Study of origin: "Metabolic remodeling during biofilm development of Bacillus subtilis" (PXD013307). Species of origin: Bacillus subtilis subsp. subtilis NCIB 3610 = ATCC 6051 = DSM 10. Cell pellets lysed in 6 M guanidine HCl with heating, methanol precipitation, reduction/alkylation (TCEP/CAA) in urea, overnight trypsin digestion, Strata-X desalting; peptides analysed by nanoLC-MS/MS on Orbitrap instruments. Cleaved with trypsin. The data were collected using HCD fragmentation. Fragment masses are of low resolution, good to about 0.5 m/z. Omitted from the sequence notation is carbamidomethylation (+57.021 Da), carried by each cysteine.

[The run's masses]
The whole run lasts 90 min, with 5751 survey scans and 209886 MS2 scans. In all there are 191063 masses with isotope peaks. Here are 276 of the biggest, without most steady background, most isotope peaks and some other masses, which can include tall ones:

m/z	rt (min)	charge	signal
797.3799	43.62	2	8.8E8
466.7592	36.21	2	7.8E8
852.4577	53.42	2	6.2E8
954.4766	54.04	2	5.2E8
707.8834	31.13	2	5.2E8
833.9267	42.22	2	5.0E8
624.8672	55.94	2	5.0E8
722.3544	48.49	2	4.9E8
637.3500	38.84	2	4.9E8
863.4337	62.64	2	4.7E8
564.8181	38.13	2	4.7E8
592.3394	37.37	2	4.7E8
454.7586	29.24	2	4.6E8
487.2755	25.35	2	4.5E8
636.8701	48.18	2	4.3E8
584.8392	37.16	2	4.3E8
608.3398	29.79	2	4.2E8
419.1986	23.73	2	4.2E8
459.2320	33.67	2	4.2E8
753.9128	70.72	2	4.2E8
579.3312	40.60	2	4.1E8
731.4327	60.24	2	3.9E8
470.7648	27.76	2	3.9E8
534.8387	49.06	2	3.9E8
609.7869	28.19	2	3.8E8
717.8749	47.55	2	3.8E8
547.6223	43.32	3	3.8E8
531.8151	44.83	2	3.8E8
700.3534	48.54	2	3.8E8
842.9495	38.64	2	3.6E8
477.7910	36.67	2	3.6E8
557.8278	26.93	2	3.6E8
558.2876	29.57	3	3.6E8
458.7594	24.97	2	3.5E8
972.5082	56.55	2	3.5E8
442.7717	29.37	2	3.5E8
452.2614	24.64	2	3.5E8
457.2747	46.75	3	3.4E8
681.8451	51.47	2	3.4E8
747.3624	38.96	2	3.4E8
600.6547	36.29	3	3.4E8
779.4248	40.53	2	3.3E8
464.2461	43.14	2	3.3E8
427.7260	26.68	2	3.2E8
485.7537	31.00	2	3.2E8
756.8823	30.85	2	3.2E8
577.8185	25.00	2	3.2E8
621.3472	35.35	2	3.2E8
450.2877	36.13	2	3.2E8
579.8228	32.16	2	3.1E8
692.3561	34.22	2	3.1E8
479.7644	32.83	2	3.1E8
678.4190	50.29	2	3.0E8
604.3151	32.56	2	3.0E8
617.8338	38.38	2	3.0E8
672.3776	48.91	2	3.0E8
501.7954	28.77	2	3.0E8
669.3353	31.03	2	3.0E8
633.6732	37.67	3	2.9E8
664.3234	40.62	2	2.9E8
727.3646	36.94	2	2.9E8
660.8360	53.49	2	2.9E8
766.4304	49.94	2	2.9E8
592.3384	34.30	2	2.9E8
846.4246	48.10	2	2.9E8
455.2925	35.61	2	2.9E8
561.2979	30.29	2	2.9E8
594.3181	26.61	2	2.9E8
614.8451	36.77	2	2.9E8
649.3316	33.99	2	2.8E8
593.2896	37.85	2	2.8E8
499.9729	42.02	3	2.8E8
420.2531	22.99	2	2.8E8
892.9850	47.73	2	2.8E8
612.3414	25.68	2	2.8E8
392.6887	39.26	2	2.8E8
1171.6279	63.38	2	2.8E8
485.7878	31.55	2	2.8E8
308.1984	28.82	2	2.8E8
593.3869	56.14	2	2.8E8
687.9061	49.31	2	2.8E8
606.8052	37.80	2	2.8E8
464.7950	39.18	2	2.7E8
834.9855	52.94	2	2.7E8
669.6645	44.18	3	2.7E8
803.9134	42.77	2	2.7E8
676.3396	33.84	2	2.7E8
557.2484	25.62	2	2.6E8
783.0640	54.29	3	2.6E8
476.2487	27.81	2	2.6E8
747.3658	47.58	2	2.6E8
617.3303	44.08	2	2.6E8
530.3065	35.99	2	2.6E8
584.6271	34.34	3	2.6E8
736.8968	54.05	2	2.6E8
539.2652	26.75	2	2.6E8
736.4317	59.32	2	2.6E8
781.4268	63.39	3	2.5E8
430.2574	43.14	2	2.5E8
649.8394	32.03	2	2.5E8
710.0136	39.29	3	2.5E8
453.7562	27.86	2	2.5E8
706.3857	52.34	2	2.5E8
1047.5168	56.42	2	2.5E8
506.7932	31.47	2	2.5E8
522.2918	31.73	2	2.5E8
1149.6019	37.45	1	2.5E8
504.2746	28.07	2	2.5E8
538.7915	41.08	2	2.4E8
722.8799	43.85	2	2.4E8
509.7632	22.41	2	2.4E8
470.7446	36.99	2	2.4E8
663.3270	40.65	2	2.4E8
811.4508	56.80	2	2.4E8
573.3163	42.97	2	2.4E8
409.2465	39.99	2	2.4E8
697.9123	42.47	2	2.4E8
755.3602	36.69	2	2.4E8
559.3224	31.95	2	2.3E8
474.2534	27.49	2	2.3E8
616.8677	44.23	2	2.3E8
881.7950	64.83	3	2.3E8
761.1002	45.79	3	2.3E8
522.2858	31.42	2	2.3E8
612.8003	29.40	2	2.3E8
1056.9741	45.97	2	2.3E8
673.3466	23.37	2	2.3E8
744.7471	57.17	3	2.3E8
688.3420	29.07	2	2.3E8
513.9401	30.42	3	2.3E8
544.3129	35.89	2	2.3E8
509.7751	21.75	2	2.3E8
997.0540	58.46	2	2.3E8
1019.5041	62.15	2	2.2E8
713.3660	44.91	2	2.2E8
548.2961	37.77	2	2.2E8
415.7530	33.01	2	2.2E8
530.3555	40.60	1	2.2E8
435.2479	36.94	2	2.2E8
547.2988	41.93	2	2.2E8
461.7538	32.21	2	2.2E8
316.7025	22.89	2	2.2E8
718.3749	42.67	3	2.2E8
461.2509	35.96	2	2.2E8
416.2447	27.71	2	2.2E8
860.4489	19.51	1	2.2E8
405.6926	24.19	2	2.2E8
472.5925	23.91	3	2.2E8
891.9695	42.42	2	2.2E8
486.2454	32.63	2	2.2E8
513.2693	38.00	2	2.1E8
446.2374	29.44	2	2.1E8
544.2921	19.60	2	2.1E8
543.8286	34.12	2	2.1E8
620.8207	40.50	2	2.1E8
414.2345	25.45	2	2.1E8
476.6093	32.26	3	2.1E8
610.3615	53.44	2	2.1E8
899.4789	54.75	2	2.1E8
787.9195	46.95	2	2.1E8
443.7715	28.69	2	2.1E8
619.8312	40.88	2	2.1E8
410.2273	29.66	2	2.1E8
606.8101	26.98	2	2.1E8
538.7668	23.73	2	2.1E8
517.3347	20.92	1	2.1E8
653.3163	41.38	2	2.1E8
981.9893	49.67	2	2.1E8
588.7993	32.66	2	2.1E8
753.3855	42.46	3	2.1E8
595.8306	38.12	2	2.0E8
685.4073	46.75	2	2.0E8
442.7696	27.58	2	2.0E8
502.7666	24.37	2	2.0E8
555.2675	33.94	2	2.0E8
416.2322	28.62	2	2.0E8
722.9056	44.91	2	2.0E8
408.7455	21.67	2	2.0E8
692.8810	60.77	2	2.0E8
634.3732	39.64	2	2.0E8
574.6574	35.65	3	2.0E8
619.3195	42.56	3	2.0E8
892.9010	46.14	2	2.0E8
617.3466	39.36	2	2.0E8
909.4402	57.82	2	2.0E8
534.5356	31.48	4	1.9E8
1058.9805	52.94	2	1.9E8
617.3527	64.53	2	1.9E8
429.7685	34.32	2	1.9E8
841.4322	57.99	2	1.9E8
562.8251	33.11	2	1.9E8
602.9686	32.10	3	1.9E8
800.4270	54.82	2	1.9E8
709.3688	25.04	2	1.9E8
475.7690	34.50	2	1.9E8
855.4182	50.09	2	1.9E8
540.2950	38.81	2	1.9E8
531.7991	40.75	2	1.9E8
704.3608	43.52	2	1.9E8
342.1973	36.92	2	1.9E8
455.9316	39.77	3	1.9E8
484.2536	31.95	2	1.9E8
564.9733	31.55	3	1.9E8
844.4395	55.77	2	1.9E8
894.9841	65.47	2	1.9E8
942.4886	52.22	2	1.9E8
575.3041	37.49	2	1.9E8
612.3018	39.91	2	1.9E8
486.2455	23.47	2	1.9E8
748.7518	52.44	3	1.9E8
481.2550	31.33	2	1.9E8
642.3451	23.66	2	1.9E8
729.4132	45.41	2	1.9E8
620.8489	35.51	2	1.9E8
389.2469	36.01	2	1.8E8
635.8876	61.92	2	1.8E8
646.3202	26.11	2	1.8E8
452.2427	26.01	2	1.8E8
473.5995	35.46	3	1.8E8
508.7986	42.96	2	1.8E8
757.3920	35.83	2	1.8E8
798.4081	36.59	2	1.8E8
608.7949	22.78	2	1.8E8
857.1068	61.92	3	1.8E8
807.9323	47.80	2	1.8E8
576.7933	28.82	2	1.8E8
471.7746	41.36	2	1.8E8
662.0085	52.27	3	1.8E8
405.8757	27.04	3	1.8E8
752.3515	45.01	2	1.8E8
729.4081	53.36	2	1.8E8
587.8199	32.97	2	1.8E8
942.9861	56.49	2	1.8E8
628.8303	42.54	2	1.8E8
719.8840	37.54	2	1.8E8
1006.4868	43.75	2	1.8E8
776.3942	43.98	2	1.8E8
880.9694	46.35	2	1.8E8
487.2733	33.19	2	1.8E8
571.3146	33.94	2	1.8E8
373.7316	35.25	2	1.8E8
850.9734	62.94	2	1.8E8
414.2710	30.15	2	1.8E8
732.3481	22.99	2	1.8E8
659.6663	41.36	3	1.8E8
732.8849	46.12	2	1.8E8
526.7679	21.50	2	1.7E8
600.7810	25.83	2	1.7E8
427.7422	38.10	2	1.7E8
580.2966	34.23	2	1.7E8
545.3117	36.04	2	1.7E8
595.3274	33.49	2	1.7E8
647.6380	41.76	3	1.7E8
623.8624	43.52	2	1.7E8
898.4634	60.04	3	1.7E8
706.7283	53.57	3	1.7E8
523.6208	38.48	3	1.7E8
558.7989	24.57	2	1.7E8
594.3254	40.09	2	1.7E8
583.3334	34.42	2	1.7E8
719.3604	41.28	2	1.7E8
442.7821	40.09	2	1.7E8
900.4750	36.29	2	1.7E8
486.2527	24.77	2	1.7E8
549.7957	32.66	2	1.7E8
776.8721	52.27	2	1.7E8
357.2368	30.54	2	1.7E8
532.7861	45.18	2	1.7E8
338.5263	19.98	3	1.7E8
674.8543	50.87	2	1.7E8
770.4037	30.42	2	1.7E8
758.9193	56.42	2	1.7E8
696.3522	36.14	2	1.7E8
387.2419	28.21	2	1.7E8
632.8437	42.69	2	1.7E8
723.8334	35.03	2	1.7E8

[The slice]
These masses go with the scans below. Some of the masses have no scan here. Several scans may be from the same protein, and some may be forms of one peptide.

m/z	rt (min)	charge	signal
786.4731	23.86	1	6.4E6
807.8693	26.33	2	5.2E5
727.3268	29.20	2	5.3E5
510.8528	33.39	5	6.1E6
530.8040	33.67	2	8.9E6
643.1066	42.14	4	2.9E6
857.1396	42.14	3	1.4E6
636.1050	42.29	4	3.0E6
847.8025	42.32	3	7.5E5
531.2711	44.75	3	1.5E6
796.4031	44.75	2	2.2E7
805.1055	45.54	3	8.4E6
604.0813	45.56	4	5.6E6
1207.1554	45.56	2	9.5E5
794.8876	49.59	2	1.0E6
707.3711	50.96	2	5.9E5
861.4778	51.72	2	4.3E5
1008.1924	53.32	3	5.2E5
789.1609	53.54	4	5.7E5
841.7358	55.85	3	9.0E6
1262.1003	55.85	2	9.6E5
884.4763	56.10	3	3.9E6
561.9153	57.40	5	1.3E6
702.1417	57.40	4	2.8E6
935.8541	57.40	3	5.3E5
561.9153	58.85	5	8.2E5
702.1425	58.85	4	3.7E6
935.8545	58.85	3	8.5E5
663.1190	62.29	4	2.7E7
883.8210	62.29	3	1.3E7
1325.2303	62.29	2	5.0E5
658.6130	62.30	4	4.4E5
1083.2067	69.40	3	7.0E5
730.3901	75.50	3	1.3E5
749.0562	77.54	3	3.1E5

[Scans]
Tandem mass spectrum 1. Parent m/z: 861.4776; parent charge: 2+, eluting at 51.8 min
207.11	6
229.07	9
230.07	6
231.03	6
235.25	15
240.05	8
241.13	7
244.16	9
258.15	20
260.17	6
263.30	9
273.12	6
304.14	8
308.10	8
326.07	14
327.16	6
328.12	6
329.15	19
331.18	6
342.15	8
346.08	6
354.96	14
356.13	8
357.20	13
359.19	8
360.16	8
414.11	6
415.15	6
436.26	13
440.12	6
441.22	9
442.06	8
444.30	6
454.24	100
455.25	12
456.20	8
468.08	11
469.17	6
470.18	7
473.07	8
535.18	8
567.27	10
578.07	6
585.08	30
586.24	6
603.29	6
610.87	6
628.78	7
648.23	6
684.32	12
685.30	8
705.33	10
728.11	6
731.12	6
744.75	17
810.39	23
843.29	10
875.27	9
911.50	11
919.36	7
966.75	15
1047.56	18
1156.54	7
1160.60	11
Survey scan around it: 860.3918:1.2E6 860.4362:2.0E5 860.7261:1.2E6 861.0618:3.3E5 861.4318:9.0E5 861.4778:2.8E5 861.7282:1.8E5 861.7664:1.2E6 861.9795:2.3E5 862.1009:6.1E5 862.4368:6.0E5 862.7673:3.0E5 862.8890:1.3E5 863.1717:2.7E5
Ions assigned: 244.16 is y2, 357.20 is y3, 585.08 is y5, 810.39 is y8, 705.33 is y14++, 444.30 is b5, 470.18 is y4-H2O, 567.27 is y5-H2O, 1047.56 is y11-H2O, 586.24 is y5 M+1
Top hit: AIAGMVNVGVPGAPMLPK 0.90
Source protein: NAD-dependent malic enzyme 3 (malS, O34389)

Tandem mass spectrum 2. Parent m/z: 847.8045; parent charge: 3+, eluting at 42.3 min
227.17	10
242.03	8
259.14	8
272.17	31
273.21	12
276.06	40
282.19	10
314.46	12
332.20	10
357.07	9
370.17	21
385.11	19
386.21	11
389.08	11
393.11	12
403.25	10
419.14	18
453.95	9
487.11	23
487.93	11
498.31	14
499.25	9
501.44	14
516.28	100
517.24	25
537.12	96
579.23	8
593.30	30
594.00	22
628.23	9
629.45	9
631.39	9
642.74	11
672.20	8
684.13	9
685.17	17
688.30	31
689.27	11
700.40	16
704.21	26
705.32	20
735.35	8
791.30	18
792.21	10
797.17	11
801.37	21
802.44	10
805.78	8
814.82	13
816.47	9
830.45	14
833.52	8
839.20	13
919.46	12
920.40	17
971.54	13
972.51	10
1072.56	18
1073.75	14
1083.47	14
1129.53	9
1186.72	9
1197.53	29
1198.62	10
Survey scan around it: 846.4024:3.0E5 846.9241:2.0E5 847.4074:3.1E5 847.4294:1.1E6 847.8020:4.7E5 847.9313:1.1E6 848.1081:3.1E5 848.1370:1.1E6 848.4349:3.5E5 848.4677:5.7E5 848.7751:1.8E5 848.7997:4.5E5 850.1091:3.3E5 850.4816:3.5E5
Ions assigned: 332.20 is y3, 419.14 is y4, 516.28 is y5, 631.39 is y6, 688.30 is y7, 801.37 is y8, 971.54 is y10, 629.45 is y14++, 1197.53 is y25++, 276.06 is b2, 389.08 is b3, 791.30 is b7, 501.44 is b9++, 593.30 is b11++, 537.12 is b10++ or y11++, 735.35 is b15++ or y16++, 1072.56 is y11 or b10, 689.27 is y7 M+1, 792.21 is b7 M+1, 802.44 is y8 M+1
Top hit: FQLAGHHPIALVGGATGLIGDPSGKK 0.99
Source protein: Tyrosine--tRNA ligase 1 (tyrS1, P22326)

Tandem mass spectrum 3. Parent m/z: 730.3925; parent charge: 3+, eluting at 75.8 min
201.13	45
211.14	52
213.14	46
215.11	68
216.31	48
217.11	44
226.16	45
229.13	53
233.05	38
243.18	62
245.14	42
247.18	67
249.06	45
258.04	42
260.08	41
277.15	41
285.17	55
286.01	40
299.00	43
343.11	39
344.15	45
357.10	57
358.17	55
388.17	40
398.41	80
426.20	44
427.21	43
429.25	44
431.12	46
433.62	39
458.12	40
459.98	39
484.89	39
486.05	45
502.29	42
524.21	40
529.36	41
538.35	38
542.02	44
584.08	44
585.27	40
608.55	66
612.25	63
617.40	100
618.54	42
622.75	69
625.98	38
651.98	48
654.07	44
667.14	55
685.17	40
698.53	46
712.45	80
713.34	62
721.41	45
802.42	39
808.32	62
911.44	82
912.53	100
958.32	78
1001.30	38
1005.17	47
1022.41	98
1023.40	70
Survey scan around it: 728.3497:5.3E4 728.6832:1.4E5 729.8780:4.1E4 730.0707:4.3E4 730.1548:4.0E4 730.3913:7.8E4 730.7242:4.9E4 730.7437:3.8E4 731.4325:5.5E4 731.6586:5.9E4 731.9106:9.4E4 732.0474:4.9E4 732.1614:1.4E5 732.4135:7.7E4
Ions assigned: nothing assigned
Top hit: unknown

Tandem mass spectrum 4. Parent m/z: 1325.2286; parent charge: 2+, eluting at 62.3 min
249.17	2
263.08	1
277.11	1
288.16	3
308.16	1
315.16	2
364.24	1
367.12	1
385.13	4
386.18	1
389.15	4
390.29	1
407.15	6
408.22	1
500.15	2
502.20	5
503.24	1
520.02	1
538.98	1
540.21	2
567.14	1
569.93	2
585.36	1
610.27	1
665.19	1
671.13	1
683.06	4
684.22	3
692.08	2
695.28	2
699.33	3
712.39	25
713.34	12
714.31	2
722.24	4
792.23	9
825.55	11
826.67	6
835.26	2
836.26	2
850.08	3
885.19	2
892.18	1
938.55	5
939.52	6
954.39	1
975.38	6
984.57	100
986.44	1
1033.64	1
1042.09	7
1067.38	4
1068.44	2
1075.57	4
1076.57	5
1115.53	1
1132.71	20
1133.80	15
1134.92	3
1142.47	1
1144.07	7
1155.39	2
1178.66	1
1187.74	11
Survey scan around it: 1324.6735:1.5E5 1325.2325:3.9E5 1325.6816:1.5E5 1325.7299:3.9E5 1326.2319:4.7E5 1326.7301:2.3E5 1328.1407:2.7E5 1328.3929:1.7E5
Ions assigned: 288.16 is y2, 389.15 is y3, 502.20 is y4, 712.39 is y6, 825.55 is y7, 938.55 is y8, 1075.57 is y9, 1132.71 is y10, 692.08 is y12++, 792.23 is y14++, 984.57 is y18++, 1067.38 is b10, 249.17 is a2, 390.29 is y3 M+1, 503.24 is y4 M+1, 713.34 is y6 M+1, 826.67 is y7 M+1, 1068.44 is b10 M+1, 1133.80 is y10 M+1
Top hit: LYSGFDPTADSLHIGHLLPILTLR 0.99
Source protein: Tyrosine--tRNA ligase 1 (tyrS1, P22326)

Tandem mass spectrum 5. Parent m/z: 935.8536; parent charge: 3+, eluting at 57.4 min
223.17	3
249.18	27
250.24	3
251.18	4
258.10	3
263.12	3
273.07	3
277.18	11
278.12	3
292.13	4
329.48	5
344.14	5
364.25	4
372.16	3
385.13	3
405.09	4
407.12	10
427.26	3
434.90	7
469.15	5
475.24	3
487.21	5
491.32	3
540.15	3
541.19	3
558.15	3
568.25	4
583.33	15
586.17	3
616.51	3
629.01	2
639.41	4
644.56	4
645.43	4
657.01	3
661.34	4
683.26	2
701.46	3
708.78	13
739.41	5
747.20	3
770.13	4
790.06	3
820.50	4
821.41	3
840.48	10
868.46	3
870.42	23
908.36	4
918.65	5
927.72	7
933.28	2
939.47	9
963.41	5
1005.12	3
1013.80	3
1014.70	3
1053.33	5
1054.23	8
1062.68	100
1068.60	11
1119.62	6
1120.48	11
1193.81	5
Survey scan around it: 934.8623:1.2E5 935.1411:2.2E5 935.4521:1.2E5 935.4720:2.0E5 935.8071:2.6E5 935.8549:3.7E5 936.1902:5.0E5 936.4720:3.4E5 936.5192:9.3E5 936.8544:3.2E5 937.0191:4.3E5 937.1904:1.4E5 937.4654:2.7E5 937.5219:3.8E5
Relative to scan 4, this peptide measures about 156.10 Da heavier. Shifted by that mass, divided by the ion's charge: scan 4's y6 to 868.46 (y7 here), y12++ to 770.13 (y13++ here), y14++ to 870.42 (y15++ here).
Ions assigned: 868.46 is y7, 701.46 is y12++, 770.13 is y13++, 870.42 is y15++, 927.72 is y16++, 1013.80 is y18++, 708.78 is y19+++, 1119.62 is y20++, 277.18 is b2, 364.25 is b3, 568.25 is b5, 683.26 is b6, 249.18 is a2
Top hit: LYSGFDPTADSLHIGHLLPILTLRR 0.99
Source protein: Tyrosine--tRNA ligase 1 (tyrS1, P22326)

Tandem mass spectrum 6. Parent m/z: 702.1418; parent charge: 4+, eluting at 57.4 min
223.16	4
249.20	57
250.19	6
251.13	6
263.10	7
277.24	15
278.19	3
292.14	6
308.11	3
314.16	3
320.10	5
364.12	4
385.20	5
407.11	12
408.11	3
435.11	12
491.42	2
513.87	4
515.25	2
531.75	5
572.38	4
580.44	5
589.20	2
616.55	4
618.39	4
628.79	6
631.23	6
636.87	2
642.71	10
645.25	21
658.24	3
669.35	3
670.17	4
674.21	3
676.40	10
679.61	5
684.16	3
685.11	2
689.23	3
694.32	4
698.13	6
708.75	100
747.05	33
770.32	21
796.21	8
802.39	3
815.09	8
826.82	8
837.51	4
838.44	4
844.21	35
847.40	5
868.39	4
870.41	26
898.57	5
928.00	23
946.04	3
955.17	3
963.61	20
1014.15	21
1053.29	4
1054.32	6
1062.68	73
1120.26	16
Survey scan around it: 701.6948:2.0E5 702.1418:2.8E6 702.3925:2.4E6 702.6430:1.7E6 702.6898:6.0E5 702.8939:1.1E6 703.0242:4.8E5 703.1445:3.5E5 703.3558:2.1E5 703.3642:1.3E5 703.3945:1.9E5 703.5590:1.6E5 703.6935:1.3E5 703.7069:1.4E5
Same neutral mass as scan 5, at another charge and at about the same time. The peaks in common include that scan's b2, b3, y13++, y15++, y16++ and y19+++.
Ions assigned: 435.11 is y7++, 645.25 is y11++, 770.32 is y13++, 870.41 is y15++, 928.00 is y16++, 642.71 is y17+++, 676.40 is y18+++, 708.75 is y19+++, 747.05 is y20+++, 796.21 is y21+++, 815.09 is y22+++, 844.21 is y23+++, 277.24 is b2, 364.12 is b3, 314.16 is y2-NH3, 249.20 is a2
Top hit: LYSGFDPTADSLHIGHLLPILTLRR 0.99
Source protein: Tyrosine--tRNA ligase 1 (tyrS1, P22326)

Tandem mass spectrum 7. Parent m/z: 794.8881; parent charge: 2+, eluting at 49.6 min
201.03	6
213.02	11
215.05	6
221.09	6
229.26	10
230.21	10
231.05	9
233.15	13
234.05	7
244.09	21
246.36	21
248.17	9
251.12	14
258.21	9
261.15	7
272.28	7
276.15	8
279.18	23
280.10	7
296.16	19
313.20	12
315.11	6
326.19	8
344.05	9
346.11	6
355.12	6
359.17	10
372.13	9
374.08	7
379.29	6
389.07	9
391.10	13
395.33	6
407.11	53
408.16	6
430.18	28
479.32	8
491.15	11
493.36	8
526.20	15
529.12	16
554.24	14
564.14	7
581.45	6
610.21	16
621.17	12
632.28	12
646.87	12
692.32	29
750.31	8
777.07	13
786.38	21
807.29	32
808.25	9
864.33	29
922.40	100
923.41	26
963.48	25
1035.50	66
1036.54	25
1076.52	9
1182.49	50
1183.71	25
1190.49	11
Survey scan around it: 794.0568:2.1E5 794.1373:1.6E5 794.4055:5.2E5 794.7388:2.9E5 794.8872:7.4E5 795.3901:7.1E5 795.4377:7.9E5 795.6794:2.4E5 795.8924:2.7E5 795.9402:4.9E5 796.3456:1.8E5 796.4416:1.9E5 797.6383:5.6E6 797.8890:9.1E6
Ions assigned: 359.17 is y3, 430.18 is y4, 529.12 is y5, 692.32 is y6, 807.29 is y7, 922.40 is y8, 1035.50 is y9, 1182.49 is y10, 279.18 is b2, 407.11 is b3, 554.24 is b4, 395.33 is y7-H2O++, 261.15 is b2-H2O, 389.07 is b3-H2O, 251.12 is a2, 379.29 is a3, 526.20 is a4, 408.16 is b3 M+1, 808.25 is y7 M+1, 923.41 is y8 M+1, 1036.54 is y9 M+1
Top hit: YDQFIDDYVALAR 0.99
Source protein: NAD-dependent malic enzyme 3 (malS, O34389)

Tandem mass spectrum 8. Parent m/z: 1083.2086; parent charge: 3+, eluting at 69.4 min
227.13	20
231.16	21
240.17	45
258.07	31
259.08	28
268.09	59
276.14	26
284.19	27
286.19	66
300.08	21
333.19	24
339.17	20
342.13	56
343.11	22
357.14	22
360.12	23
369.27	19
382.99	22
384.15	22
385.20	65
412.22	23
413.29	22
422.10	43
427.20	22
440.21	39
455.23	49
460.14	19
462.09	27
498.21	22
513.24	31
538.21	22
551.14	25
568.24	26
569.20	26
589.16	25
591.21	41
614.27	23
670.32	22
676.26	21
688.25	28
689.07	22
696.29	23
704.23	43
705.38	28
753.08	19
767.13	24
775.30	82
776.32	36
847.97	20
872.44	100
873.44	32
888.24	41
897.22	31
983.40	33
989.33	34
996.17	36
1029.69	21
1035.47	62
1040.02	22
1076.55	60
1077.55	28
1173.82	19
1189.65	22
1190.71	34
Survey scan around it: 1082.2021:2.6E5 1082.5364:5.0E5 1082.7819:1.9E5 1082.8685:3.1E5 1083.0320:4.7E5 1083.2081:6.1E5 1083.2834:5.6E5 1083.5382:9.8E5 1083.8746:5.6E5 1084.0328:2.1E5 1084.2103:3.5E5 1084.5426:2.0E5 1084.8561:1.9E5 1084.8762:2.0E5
Ions assigned: 385.20 is y3, 513.24 is y4, 676.26 is y5, 775.30 is y6, 872.44 is y7, 1035.47 is y8, 983.40 is y16++, 286.19 is b3, 357.14 is b4, 268.09 is b3-H2O, 258.07 is a3, 688.25 is a7, 339.17 is b4-H2O or y5++, 1040.02 is y17++ or y27+++, 776.32 is y6 M+1, 873.44 is y7 M+1
Top hit: EGVATEEPEDIIQAVQDAMWYPVYKPIR 0.90
Source protein: NAD-dependent malic enzyme 3 (malS, O34389)

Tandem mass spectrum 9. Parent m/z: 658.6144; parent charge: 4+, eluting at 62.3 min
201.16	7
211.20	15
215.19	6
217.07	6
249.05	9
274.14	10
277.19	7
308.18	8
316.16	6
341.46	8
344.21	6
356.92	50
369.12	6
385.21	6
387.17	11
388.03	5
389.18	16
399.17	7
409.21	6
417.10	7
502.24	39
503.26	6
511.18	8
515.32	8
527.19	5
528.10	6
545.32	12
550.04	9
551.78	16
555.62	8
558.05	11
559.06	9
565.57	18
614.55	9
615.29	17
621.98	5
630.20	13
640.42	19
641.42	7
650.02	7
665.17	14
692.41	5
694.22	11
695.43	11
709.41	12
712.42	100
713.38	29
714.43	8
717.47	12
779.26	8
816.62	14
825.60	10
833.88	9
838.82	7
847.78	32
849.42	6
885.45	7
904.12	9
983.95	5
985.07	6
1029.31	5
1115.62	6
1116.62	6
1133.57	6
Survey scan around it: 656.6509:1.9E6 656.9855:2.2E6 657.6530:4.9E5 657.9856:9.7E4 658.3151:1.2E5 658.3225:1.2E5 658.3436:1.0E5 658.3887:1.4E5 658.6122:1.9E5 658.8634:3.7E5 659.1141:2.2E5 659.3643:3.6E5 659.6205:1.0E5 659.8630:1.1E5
Compared with scan 4, the neutral mass is about 18.01 Da lighter. Shared peaks include that scan's y3, y4, y6 and y7.
Ions assigned: 389.18 is y3, 502.24 is y4, 615.29 is y5, 308.18 is y5++, 712.42 is y6, 356.92 is y6++, 825.60 is y7, 849.42 is y15++, 983.95 is y18++, 277.19 is b2, 665.17 is b6, 694.22 is b13++, 847.78 is b16++, 565.57 is b16+++, 904.12 is b17++, 385.21 is b4-H2O, 249.05 is a2, 503.26 is y4 M+1, 713.38 is y6 M+1
Top hit: LYS(-h2o)GFDPTADSLHIGHLLPILTLR 0.65; LYSGFD(-h2o)PTADSLHIGHLLPILTLR 0.15; something else 0.20
Too few site-determining ions to place the modification firmly.
Source protein: Tyrosine--tRNA ligase 1 (tyrS1, P22326)

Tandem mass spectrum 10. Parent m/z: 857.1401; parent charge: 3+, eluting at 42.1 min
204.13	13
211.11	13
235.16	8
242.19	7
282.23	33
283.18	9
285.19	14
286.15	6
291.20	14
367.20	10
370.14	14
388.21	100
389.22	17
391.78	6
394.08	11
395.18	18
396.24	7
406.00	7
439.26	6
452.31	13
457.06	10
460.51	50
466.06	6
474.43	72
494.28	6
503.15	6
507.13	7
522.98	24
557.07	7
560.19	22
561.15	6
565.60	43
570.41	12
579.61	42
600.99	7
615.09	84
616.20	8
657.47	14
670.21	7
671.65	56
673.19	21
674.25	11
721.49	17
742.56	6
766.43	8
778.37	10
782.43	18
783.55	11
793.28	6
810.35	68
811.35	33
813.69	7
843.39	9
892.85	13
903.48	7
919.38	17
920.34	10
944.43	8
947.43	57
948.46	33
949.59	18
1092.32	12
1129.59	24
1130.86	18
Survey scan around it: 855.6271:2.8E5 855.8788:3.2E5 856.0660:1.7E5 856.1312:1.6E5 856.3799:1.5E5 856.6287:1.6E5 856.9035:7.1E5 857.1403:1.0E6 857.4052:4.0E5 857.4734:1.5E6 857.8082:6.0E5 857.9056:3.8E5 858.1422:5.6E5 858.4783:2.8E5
Ions assigned: 204.13 is y2, 291.20 is y3, 388.21 is y4, 503.15 is y5, 560.19 is y6, 843.39 is y9, 944.43 is y10, 1129.59 is y13, 565.60 is y13++, 810.35 is b7, 406.00 is b7++, 947.43 is b8, 474.43 is b8++, 522.98 is b9++, 579.61 is b10++, 778.37 is b15++, 813.69 is b16++, 892.85 is b18++, 370.14 is y4-H2O, 793.28 is b7-NH3, 782.43 is a7, 615.09 is y14++ or b11++, 671.65 is y15++ or b12++, 673.19 is y7 or b6, 389.22 is y4 M+1, 561.15 is y6 M+1, 811.35 is b7 M+1, 948.46 is b8 M+1
Top hit: RFQLAGHHPIALVGGATGLIGDPSGK 0.99
Source protein: Tyrosine--tRNA ligase 1 (tyrS1, P22326)

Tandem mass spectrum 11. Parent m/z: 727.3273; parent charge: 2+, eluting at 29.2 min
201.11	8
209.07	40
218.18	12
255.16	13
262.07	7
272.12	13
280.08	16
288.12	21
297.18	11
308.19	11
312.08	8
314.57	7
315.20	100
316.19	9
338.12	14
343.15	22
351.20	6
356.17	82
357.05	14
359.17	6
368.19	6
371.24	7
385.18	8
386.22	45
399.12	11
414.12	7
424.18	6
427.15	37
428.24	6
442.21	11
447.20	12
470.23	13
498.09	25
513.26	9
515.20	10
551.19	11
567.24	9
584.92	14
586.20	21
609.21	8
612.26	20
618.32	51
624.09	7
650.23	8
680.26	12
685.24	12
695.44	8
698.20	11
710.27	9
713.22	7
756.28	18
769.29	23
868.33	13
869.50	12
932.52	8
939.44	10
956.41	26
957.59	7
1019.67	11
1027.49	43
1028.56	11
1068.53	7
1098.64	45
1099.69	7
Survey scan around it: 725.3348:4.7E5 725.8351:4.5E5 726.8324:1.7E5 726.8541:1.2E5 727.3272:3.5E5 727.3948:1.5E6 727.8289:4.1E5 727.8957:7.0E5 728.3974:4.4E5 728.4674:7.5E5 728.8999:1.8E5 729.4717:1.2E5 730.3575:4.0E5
Ions assigned: nothing assigned
Top hit: no reliable match

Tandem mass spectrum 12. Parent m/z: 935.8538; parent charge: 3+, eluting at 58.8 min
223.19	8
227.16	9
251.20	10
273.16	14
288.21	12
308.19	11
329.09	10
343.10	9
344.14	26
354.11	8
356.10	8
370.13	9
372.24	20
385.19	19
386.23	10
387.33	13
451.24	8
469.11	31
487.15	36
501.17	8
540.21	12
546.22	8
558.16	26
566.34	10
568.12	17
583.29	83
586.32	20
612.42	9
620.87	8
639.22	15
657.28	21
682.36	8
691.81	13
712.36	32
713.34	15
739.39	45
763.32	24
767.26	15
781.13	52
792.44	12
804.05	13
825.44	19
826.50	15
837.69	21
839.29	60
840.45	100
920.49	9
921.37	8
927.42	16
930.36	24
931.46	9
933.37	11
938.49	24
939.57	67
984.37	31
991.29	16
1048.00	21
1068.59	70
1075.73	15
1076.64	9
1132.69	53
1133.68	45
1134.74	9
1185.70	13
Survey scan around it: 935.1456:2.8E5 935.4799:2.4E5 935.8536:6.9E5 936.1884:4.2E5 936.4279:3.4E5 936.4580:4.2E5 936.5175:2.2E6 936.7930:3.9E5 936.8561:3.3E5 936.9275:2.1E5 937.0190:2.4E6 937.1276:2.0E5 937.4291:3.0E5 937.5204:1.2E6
Compared with scan 4, the neutral mass is about 156.10 Da heavier. Recurring here: scan 4's y6, y7, y8, y9, y10, y12++, y14++ and y18++.
Ions assigned: 288.21 is y2, 308.19 is y5++, 712.36 is y6, 825.44 is y7, 938.49 is y8, 1075.73 is y9, 1132.69 is y10, 691.81 is y12++, 792.44 is y14++, 984.37 is y18++, 839.29 is b7, 469.11 is b8++, 612.42 is b11++, 781.13 is b14++, 920.49 is y8-H2O, 739.39 is y13-H2O++, 713.34 is y6 M+1, 1076.64 is y9 M+1, 1133.68 is y10 M+1
Top hit: RLYSGFDPTADSLHIGHLLPILTLR 0.99
Source protein: Tyrosine--tRNA ligase 1 (tyrS1, P22326)

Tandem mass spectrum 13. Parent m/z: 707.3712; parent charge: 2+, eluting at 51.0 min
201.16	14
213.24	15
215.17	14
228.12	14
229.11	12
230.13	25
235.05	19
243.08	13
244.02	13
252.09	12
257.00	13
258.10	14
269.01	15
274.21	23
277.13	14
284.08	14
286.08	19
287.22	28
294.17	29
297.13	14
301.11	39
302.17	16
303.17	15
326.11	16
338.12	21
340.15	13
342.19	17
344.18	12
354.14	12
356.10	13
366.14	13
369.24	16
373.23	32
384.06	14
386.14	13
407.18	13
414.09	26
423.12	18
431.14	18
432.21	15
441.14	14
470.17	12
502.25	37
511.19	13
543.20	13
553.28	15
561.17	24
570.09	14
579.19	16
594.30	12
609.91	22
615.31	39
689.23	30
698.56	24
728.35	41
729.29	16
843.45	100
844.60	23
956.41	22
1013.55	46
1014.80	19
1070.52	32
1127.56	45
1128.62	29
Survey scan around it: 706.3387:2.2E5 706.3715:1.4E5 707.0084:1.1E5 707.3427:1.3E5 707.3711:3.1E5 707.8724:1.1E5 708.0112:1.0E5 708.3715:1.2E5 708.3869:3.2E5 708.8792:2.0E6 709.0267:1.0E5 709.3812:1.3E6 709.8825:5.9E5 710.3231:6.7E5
Ions assigned: 274.21 is y2, 373.23 is y3, 502.25 is y4, 615.31 is y5, 728.35 is y6, 843.45 is y7, 956.41 is y8, 1013.55 is y9, 1070.52 is y10, 1127.56 is y11, 344.18 is b4, 269.01 is b3-H2O, 326.11 is b4-H2O, 384.06 is b5-NH3, 441.14 is b6-NH3, 553.28 is b7-H2O, 543.20 is a7, 698.56 is parent-H2O++, 729.29 is y6 M+1, 844.60 is y7 M+1, 1128.62 is y11 M+1
Top hit: NGDGGGIDLLEVVR 0.99
Source protein: NAD-dependent malic enzyme 3 (malS, O34389)

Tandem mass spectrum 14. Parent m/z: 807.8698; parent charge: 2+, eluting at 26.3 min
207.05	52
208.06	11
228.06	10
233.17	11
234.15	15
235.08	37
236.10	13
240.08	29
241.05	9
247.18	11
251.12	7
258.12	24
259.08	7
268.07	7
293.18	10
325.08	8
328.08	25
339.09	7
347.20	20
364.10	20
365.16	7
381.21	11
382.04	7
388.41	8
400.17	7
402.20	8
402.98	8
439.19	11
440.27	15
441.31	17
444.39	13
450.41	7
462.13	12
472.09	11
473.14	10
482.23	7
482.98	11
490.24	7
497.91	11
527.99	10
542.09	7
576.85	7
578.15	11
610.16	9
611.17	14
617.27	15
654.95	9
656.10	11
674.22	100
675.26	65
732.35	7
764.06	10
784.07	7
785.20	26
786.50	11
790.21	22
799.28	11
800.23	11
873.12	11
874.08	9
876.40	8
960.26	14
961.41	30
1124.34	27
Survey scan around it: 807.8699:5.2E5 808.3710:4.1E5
Ions assigned: 234.15 is y2, 347.20 is y3, 462.13 is y4, 674.22 is y6, 960.26 is y9, 235.08 is b2, 364.10 is b3, 207.05 is a2, 365.16 is b3 M+1
Top hit: AYEQYSAQPDDLSK 0.99
Source protein: NAD-dependent malic enzyme 3 (malS, O34389)

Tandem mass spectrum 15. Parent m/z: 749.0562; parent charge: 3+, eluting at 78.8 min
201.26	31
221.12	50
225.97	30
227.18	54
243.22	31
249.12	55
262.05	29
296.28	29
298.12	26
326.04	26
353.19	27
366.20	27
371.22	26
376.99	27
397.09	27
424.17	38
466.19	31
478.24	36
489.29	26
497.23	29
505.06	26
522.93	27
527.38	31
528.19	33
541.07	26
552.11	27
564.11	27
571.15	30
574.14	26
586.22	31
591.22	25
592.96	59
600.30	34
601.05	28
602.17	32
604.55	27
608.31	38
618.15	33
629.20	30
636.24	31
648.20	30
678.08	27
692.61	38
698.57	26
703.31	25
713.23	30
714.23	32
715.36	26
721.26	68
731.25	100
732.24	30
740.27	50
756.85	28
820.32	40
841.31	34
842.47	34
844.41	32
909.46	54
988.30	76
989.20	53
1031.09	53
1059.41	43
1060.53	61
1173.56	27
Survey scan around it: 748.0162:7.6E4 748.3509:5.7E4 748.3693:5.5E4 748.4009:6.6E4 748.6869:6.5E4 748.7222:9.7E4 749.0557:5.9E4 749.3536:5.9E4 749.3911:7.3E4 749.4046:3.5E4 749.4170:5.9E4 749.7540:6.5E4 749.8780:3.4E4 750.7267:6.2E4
Ions assigned: nothing assigned
Top hit: no confident match

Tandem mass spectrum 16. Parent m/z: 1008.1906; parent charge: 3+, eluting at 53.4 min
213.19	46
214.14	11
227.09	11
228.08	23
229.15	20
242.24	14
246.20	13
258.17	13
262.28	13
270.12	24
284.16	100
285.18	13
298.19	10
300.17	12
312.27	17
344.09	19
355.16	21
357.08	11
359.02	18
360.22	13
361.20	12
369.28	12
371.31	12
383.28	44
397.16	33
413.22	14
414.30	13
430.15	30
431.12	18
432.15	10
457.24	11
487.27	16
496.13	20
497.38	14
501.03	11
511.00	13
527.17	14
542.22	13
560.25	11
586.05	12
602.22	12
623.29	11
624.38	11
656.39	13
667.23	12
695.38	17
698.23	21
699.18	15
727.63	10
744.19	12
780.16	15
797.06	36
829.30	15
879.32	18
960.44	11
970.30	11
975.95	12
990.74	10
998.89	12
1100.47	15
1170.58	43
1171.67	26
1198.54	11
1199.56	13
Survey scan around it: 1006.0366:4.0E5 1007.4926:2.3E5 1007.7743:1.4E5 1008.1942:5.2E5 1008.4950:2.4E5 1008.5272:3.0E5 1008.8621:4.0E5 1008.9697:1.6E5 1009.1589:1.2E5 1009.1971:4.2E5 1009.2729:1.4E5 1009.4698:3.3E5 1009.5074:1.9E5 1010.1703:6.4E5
Ions assigned: 527.17 is y4, 698.23 is y6, 960.44 is y8, 1170.58 is y10, 213.19 is b2, 284.16 is b3, 383.28 is b4, 975.95 is b19++, 623.29 is y5-H2O, 1171.67 is y10 M+1
Top hit: VLAVVLDAGTNQESLLNDPLYVGNQHSR 0.90
Source protein: NAD-dependent malic enzyme 3 (malS, O34389)

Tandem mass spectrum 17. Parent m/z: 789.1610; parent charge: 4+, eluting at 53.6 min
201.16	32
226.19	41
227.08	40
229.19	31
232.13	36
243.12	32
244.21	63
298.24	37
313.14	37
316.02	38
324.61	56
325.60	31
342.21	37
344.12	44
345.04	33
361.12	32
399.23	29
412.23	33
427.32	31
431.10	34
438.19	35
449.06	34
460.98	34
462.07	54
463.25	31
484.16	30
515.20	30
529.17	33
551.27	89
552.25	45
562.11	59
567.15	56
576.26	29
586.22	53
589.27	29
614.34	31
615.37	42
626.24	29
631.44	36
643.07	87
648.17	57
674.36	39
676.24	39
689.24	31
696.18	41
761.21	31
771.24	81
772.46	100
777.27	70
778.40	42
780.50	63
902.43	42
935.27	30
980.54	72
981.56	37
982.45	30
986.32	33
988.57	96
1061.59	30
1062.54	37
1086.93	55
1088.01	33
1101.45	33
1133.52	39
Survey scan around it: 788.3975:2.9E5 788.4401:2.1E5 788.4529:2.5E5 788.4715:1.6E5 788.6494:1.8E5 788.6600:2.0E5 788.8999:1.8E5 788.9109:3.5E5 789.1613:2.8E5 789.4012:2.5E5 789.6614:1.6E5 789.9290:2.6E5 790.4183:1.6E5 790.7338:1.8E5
Ions assigned: 232.13 is y2, 361.12 is y3, 462.07 is y4, 648.17 is y5, 777.27 is y6, 1086.93 is y19++, 438.19 is b4, 551.27 is b5, 980.54 is b9, 226.19 is a2, 324.61 is b6++ or y5++, 778.40 is y6 M+1, 981.56 is b9 M+1
Top hit: RPAILPMSNPTTLSEAKPEDLIEWTEGR selected as M+2 0.85; something else 0.15
Source protein: NAD-dependent malic enzyme 3 (malS, O34389)

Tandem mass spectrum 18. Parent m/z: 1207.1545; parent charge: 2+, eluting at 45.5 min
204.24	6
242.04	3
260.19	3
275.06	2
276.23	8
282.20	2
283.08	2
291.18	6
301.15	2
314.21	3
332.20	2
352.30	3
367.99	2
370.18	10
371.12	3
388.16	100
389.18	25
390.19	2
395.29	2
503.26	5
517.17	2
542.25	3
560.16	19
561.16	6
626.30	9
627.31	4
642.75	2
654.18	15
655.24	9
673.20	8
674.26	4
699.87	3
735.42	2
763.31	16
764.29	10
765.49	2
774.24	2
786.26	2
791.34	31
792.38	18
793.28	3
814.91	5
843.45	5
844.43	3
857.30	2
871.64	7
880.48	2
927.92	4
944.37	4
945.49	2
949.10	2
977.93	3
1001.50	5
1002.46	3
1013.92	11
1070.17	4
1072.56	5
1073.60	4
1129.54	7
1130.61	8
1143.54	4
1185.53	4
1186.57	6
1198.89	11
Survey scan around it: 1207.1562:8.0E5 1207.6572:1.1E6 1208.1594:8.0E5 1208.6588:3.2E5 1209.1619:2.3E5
Compared with scan 2, the neutral mass is about 128.10 Da lighter. Recurring here: scan 2's b2 and b7. Shifted by that mass: that scan's y3 to 204.24 (y2 here), y4 to 291.18 (y3 here), y5 to 388.16 (y4 here), y6 to 503.26 (y5 here), y7 to 560.16 (y6 here).
Ions assigned: 204.24 is y2, 291.18 is y3, 388.16 is y4, 503.26 is y5, 560.16 is y6, 673.20 is y7, 786.26 is y8, 843.45 is y9, 944.37 is y10, 1129.54 is y13, 880.48 is y19++, 949.10 is y20++, 276.23 is b2, 517.17 is b5, 654.18 is b6, 791.34 is b7, 1001.50 is b9, 1185.53 is b11, 1013.92 is b21++, 370.18 is y4-H2O, 542.25 is y6-H2O, 774.24 is b7-NH3, 626.30 is a6, 763.31 is a7 or y17++, 561.16 is y6 M+1, 674.26 is y7 M+1, 792.38 is b7 M+1, 844.43 is y9 M+1, 945.49 is y10 M+1, 1002.46 is b9 M+1
Top hit: FQLAGHHPIALVGGATGLIGDPSGK 0.99
Source protein: Tyrosine--tRNA ligase 1 (tyrS1, P22326)

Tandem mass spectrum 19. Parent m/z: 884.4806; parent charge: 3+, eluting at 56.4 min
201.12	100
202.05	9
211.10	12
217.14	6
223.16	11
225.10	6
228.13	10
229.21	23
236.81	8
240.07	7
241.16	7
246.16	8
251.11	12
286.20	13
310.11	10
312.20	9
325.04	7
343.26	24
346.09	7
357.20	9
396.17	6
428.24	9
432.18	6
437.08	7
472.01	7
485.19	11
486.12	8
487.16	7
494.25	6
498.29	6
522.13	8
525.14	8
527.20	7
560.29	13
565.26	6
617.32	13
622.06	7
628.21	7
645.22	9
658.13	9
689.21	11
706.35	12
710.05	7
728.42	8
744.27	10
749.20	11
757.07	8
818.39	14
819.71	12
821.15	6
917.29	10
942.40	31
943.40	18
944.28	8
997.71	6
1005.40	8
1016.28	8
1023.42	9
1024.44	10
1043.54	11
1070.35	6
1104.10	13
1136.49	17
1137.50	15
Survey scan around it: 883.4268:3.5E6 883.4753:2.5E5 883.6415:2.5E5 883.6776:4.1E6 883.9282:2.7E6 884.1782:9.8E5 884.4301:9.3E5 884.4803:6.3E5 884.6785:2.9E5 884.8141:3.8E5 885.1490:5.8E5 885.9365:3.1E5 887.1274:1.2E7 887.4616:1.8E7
Ions assigned: 645.22 is y6, 744.27 is y7, 942.40 is y9, 472.01 is y9++, 1043.54 is y10, 710.05 is y13++, 706.35 is b6, 1023.42 is b9, 1136.49 is b10, 617.32 is b11++, 628.21 is y6-NH3, 1005.40 is b9-H2O, 428.24 is a4, 565.26 is a5, 943.40 is y9 M+1, 1137.50 is b10 M+1
Top hit: LLNDHLGEMLPIVYTPTVGTAIQR 0.90
Source protein: NAD-dependent malic enzyme 3 (malS, O34389)

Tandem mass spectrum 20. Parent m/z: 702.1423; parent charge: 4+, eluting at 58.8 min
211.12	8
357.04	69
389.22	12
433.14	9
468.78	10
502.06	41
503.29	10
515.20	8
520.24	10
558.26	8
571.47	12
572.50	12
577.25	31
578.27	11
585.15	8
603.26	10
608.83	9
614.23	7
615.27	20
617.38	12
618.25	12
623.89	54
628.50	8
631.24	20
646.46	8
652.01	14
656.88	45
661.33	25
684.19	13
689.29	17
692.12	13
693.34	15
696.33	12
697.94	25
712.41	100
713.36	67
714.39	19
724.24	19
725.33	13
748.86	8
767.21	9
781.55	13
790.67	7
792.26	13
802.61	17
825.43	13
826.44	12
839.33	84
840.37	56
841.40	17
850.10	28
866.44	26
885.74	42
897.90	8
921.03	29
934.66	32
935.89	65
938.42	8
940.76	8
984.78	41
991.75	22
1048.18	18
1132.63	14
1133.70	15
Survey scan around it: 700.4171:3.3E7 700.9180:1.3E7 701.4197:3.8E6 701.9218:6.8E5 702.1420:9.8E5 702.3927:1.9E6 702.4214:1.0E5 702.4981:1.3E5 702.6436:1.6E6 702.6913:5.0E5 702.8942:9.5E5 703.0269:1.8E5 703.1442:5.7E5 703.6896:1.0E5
Same neutral mass as scan 12, at another charge and at about the same time. Recurring here: that scan's b7, b8++, y6, y7, y8, y10 and y12++.
Ions assigned: 389.22 is y3, 615.27 is y5, 712.41 is y6, 825.43 is y7, 938.42 is y8, 1132.63 is y10, 692.12 is y12++, 748.86 is y13++, 935.89 is y17++, 433.14 is b3, 520.24 is b4, 577.25 is b5, 724.24 is b6, 839.33 is b7, 468.78 is b8++, 934.66 is b17++, 696.33 is a6, 578.27 is b5 M+1, 840.37 is b7 M+1
Top hit: RLYSGFDPTADSLHIGHLLPILTLR 0.99
Source protein: Tyrosine--tRNA ligase 1 (tyrS1, P22326)

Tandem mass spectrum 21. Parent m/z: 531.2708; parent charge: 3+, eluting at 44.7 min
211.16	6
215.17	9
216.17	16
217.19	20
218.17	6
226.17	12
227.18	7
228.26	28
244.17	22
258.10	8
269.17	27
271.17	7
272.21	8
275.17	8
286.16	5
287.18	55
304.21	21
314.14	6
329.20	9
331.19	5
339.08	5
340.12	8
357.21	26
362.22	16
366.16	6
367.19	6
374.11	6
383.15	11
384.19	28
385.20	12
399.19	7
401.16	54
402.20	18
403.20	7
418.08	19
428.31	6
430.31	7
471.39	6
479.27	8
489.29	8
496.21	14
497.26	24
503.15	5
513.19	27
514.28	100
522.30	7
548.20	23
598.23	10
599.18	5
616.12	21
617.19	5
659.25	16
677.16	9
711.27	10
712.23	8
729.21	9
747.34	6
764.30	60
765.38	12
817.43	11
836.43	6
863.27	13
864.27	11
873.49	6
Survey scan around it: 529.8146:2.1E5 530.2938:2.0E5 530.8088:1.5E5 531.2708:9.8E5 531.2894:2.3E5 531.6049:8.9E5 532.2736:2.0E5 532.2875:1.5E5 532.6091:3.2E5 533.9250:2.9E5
Ions assigned: 275.17 is y2, 362.22 is y3, 548.20 is y4, 677.16 is y5, 339.08 is y5++, 764.30 is y6, 863.27 is y7, 215.17 is b2, 329.20 is b3, 430.31 is b4, 729.21 is b7, 258.10 is y2-NH3, 747.34 is y6-NH3, 598.23 is b6-H2O, 616.12 is b6 or b11++, 659.25 is b12++ or y5-H2O, 765.38 is y6 M+1
Top hit: TLNTADIVSEWSQK 0.99
Source protein: Tyrosine--tRNA ligase 1 (tyrS1, P22326)

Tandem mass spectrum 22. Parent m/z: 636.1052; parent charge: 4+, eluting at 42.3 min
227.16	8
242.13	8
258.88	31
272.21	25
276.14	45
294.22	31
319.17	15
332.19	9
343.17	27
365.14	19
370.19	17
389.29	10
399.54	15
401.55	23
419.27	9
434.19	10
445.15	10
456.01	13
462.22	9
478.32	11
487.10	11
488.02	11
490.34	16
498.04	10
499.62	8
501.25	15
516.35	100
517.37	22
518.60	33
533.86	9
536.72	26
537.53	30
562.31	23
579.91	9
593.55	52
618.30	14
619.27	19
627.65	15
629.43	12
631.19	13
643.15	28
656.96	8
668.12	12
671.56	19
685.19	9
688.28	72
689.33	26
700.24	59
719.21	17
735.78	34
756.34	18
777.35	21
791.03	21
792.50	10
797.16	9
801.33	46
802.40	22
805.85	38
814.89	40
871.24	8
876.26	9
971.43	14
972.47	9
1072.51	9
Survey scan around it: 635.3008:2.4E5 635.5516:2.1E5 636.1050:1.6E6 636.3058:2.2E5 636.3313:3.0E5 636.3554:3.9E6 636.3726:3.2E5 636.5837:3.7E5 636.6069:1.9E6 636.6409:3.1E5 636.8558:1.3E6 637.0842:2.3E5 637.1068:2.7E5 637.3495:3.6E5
The same neutral mass as scan 2, at another charge and at about the same time. Shared peaks include that scan's y3, y4, y5, y6, y7, y8, y10 and y14++.
Ions assigned: 332.19 is y3, 419.27 is y4, 516.35 is y5, 631.19 is y6, 688.28 is y7, 801.33 is y8, 971.43 is y10, 629.43 is y14++, 876.26 is y19++, 276.14 is b2, 389.29 is b3, 501.25 is b9++, 593.55 is b11++, 671.56 is b13++, 700.24 is b14++, 814.89 is b17++, 536.72 is b10++ or y11++, 735.78 is y16++ or b15++, 756.34 is y24+++ or b24+++, 871.24 is b18++ or b8-NH3, 1072.51 is y11 or b10, 689.33 is y7 M+1, 802.40 is y8 M+1, 972.47 is y10 M+1
Top hit: FQLAGHHPIALVGGATGLIGDPSGKK 0.99
Source protein: Tyrosine--tRNA ligase 1 (tyrS1, P22326)

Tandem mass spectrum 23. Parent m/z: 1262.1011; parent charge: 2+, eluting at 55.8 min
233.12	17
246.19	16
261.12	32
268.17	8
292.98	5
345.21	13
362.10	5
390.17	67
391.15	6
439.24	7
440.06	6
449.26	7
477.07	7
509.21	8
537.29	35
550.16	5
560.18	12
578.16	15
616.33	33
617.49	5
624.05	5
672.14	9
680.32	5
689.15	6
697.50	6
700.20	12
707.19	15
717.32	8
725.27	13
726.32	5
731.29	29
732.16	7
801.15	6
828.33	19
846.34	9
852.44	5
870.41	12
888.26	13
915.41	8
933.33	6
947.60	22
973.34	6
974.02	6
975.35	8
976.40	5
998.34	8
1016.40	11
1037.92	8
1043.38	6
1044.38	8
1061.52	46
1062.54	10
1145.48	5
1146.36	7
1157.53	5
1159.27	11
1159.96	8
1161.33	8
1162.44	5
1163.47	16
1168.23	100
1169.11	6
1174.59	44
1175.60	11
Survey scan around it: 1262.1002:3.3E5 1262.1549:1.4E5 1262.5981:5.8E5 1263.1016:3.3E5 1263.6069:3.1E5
Ions assigned: 246.19 is y2, 345.21 is y3, 616.33 is y5, 731.29 is y6, 846.34 is y7, 947.60 is y8, 1061.52 is y9, 1174.59 is y10, 1037.92 is y16++, 1168.23 is y18++, 449.26 is b4, 578.16 is b5, 725.27 is b6, 888.26 is b7, 1016.40 is b8, 1163.47 is b9, 828.33 is y7-H2O, 1043.38 is y9-H2O, 1044.38 is y9-NH3, 1157.53 is y10-NH3, 268.17 is b3-H2O, 560.18 is b5-H2O, 707.19 is b6-H2O, 870.41 is b7-H2O, 998.34 is b8-H2O, 1145.48 is b9-H2O, 1146.36 is b9-NH3, 550.16 is a5, 617.49 is y5 M+1, 726.32 is b6 M+1, 732.16 is y6 M+1, 1062.54 is y9 M+1, 1175.60 is y10 M+1
Top hit: TSPYEFYQFWINTDDRDVVK 0.99
Source protein: Tyrosine--tRNA ligase 1 (tyrS1, P22326)

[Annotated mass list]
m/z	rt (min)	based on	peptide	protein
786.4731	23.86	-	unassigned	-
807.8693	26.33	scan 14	AYEQYSAQPDDLSK	malS
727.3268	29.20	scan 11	unassigned	-
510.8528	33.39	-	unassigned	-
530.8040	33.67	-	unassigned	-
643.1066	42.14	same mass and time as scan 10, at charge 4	RFQLAGHHPIALVGGATGLIGDPSGK	tyrS1
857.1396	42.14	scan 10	RFQLAGHHPIALVGGATGLIGDPSGK	tyrS1
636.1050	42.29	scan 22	FQLAGHHPIALVGGATGLIGDPSGKK	tyrS1
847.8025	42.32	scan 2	FQLAGHHPIALVGGATGLIGDPSGKK	tyrS1
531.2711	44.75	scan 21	TLNTADIVSEWSQK	tyrS1
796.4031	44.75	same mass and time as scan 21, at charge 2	TLNTADIVSEWSQK	tyrS1
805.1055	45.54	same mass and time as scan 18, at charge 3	FQLAGHHPIALVGGATGLIGDPSGK	tyrS1
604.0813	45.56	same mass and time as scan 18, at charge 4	FQLAGHHPIALVGGATGLIGDPSGK	tyrS1
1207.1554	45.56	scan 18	FQLAGHHPIALVGGATGLIGDPSGK	tyrS1
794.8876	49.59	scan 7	YDQFIDDYVALAR	malS
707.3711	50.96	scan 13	NGDGGGIDLLEVVR	malS
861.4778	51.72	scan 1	AIAGMVNVGVPGAPMLPK	malS
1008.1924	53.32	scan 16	VLAVVLDAGTNQESLLNDPLYVGNQHSR	malS
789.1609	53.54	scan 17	RPAILPMSNPTTLSEAKPEDLIEWTEGR selected as M+2	malS
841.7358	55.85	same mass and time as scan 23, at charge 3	TSPYEFYQFWINTDDRDVVK	tyrS1
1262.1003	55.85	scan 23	TSPYEFYQFWINTDDRDVVK	tyrS1
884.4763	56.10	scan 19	LLNDHLGEMLPIVYTPTVGTAIQR	malS
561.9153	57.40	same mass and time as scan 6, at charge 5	LYSGFDPTADSLHIGHLLPILTLRR	tyrS1
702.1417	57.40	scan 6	LYSGFDPTADSLHIGHLLPILTLRR	tyrS1
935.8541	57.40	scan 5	LYSGFDPTADSLHIGHLLPILTLRR	tyrS1
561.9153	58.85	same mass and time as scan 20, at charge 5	RLYSGFDPTADSLHIGHLLPILTLR	tyrS1
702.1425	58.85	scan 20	RLYSGFDPTADSLHIGHLLPILTLR	tyrS1
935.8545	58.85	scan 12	RLYSGFDPTADSLHIGHLLPILTLR	tyrS1
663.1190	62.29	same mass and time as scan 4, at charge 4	LYSGFDPTADSLHIGHLLPILTLR	tyrS1
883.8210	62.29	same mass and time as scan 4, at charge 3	LYSGFDPTADSLHIGHLLPILTLR	tyrS1
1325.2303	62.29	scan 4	LYSGFDPTADSLHIGHLLPILTLR	tyrS1
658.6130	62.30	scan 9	LYS(-h2o)GFDPTADSLHIGHLLPILTLR (site uncertain)	tyrS1
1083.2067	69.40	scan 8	EGVATEEPEDIIQAVQDAMWYPVYKPIR	malS
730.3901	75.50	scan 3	unassigned	-
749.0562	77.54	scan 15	unassigned	-

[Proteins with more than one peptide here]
- Scans 1, 7, 8, 13, 14, 16, 17 and 19: 8 peptides of NAD-dependent malic enzyme 3 (malS, O34389). These scans cover residues 61-74, 92-115, 193-220, 226-238, 371-384, 415-442, 498-515 and 537-564 of its 566 residues.
- Scans 2, 4, 5, 6, 9, 10, 12, 18, 20, 21, 22 and 23: 8 peptides of Tyrosine--tRNA ligase 1 (tyrS1, P22326). These scans cover residues 33-84, 88-101 and 248-267 of its 422 residues.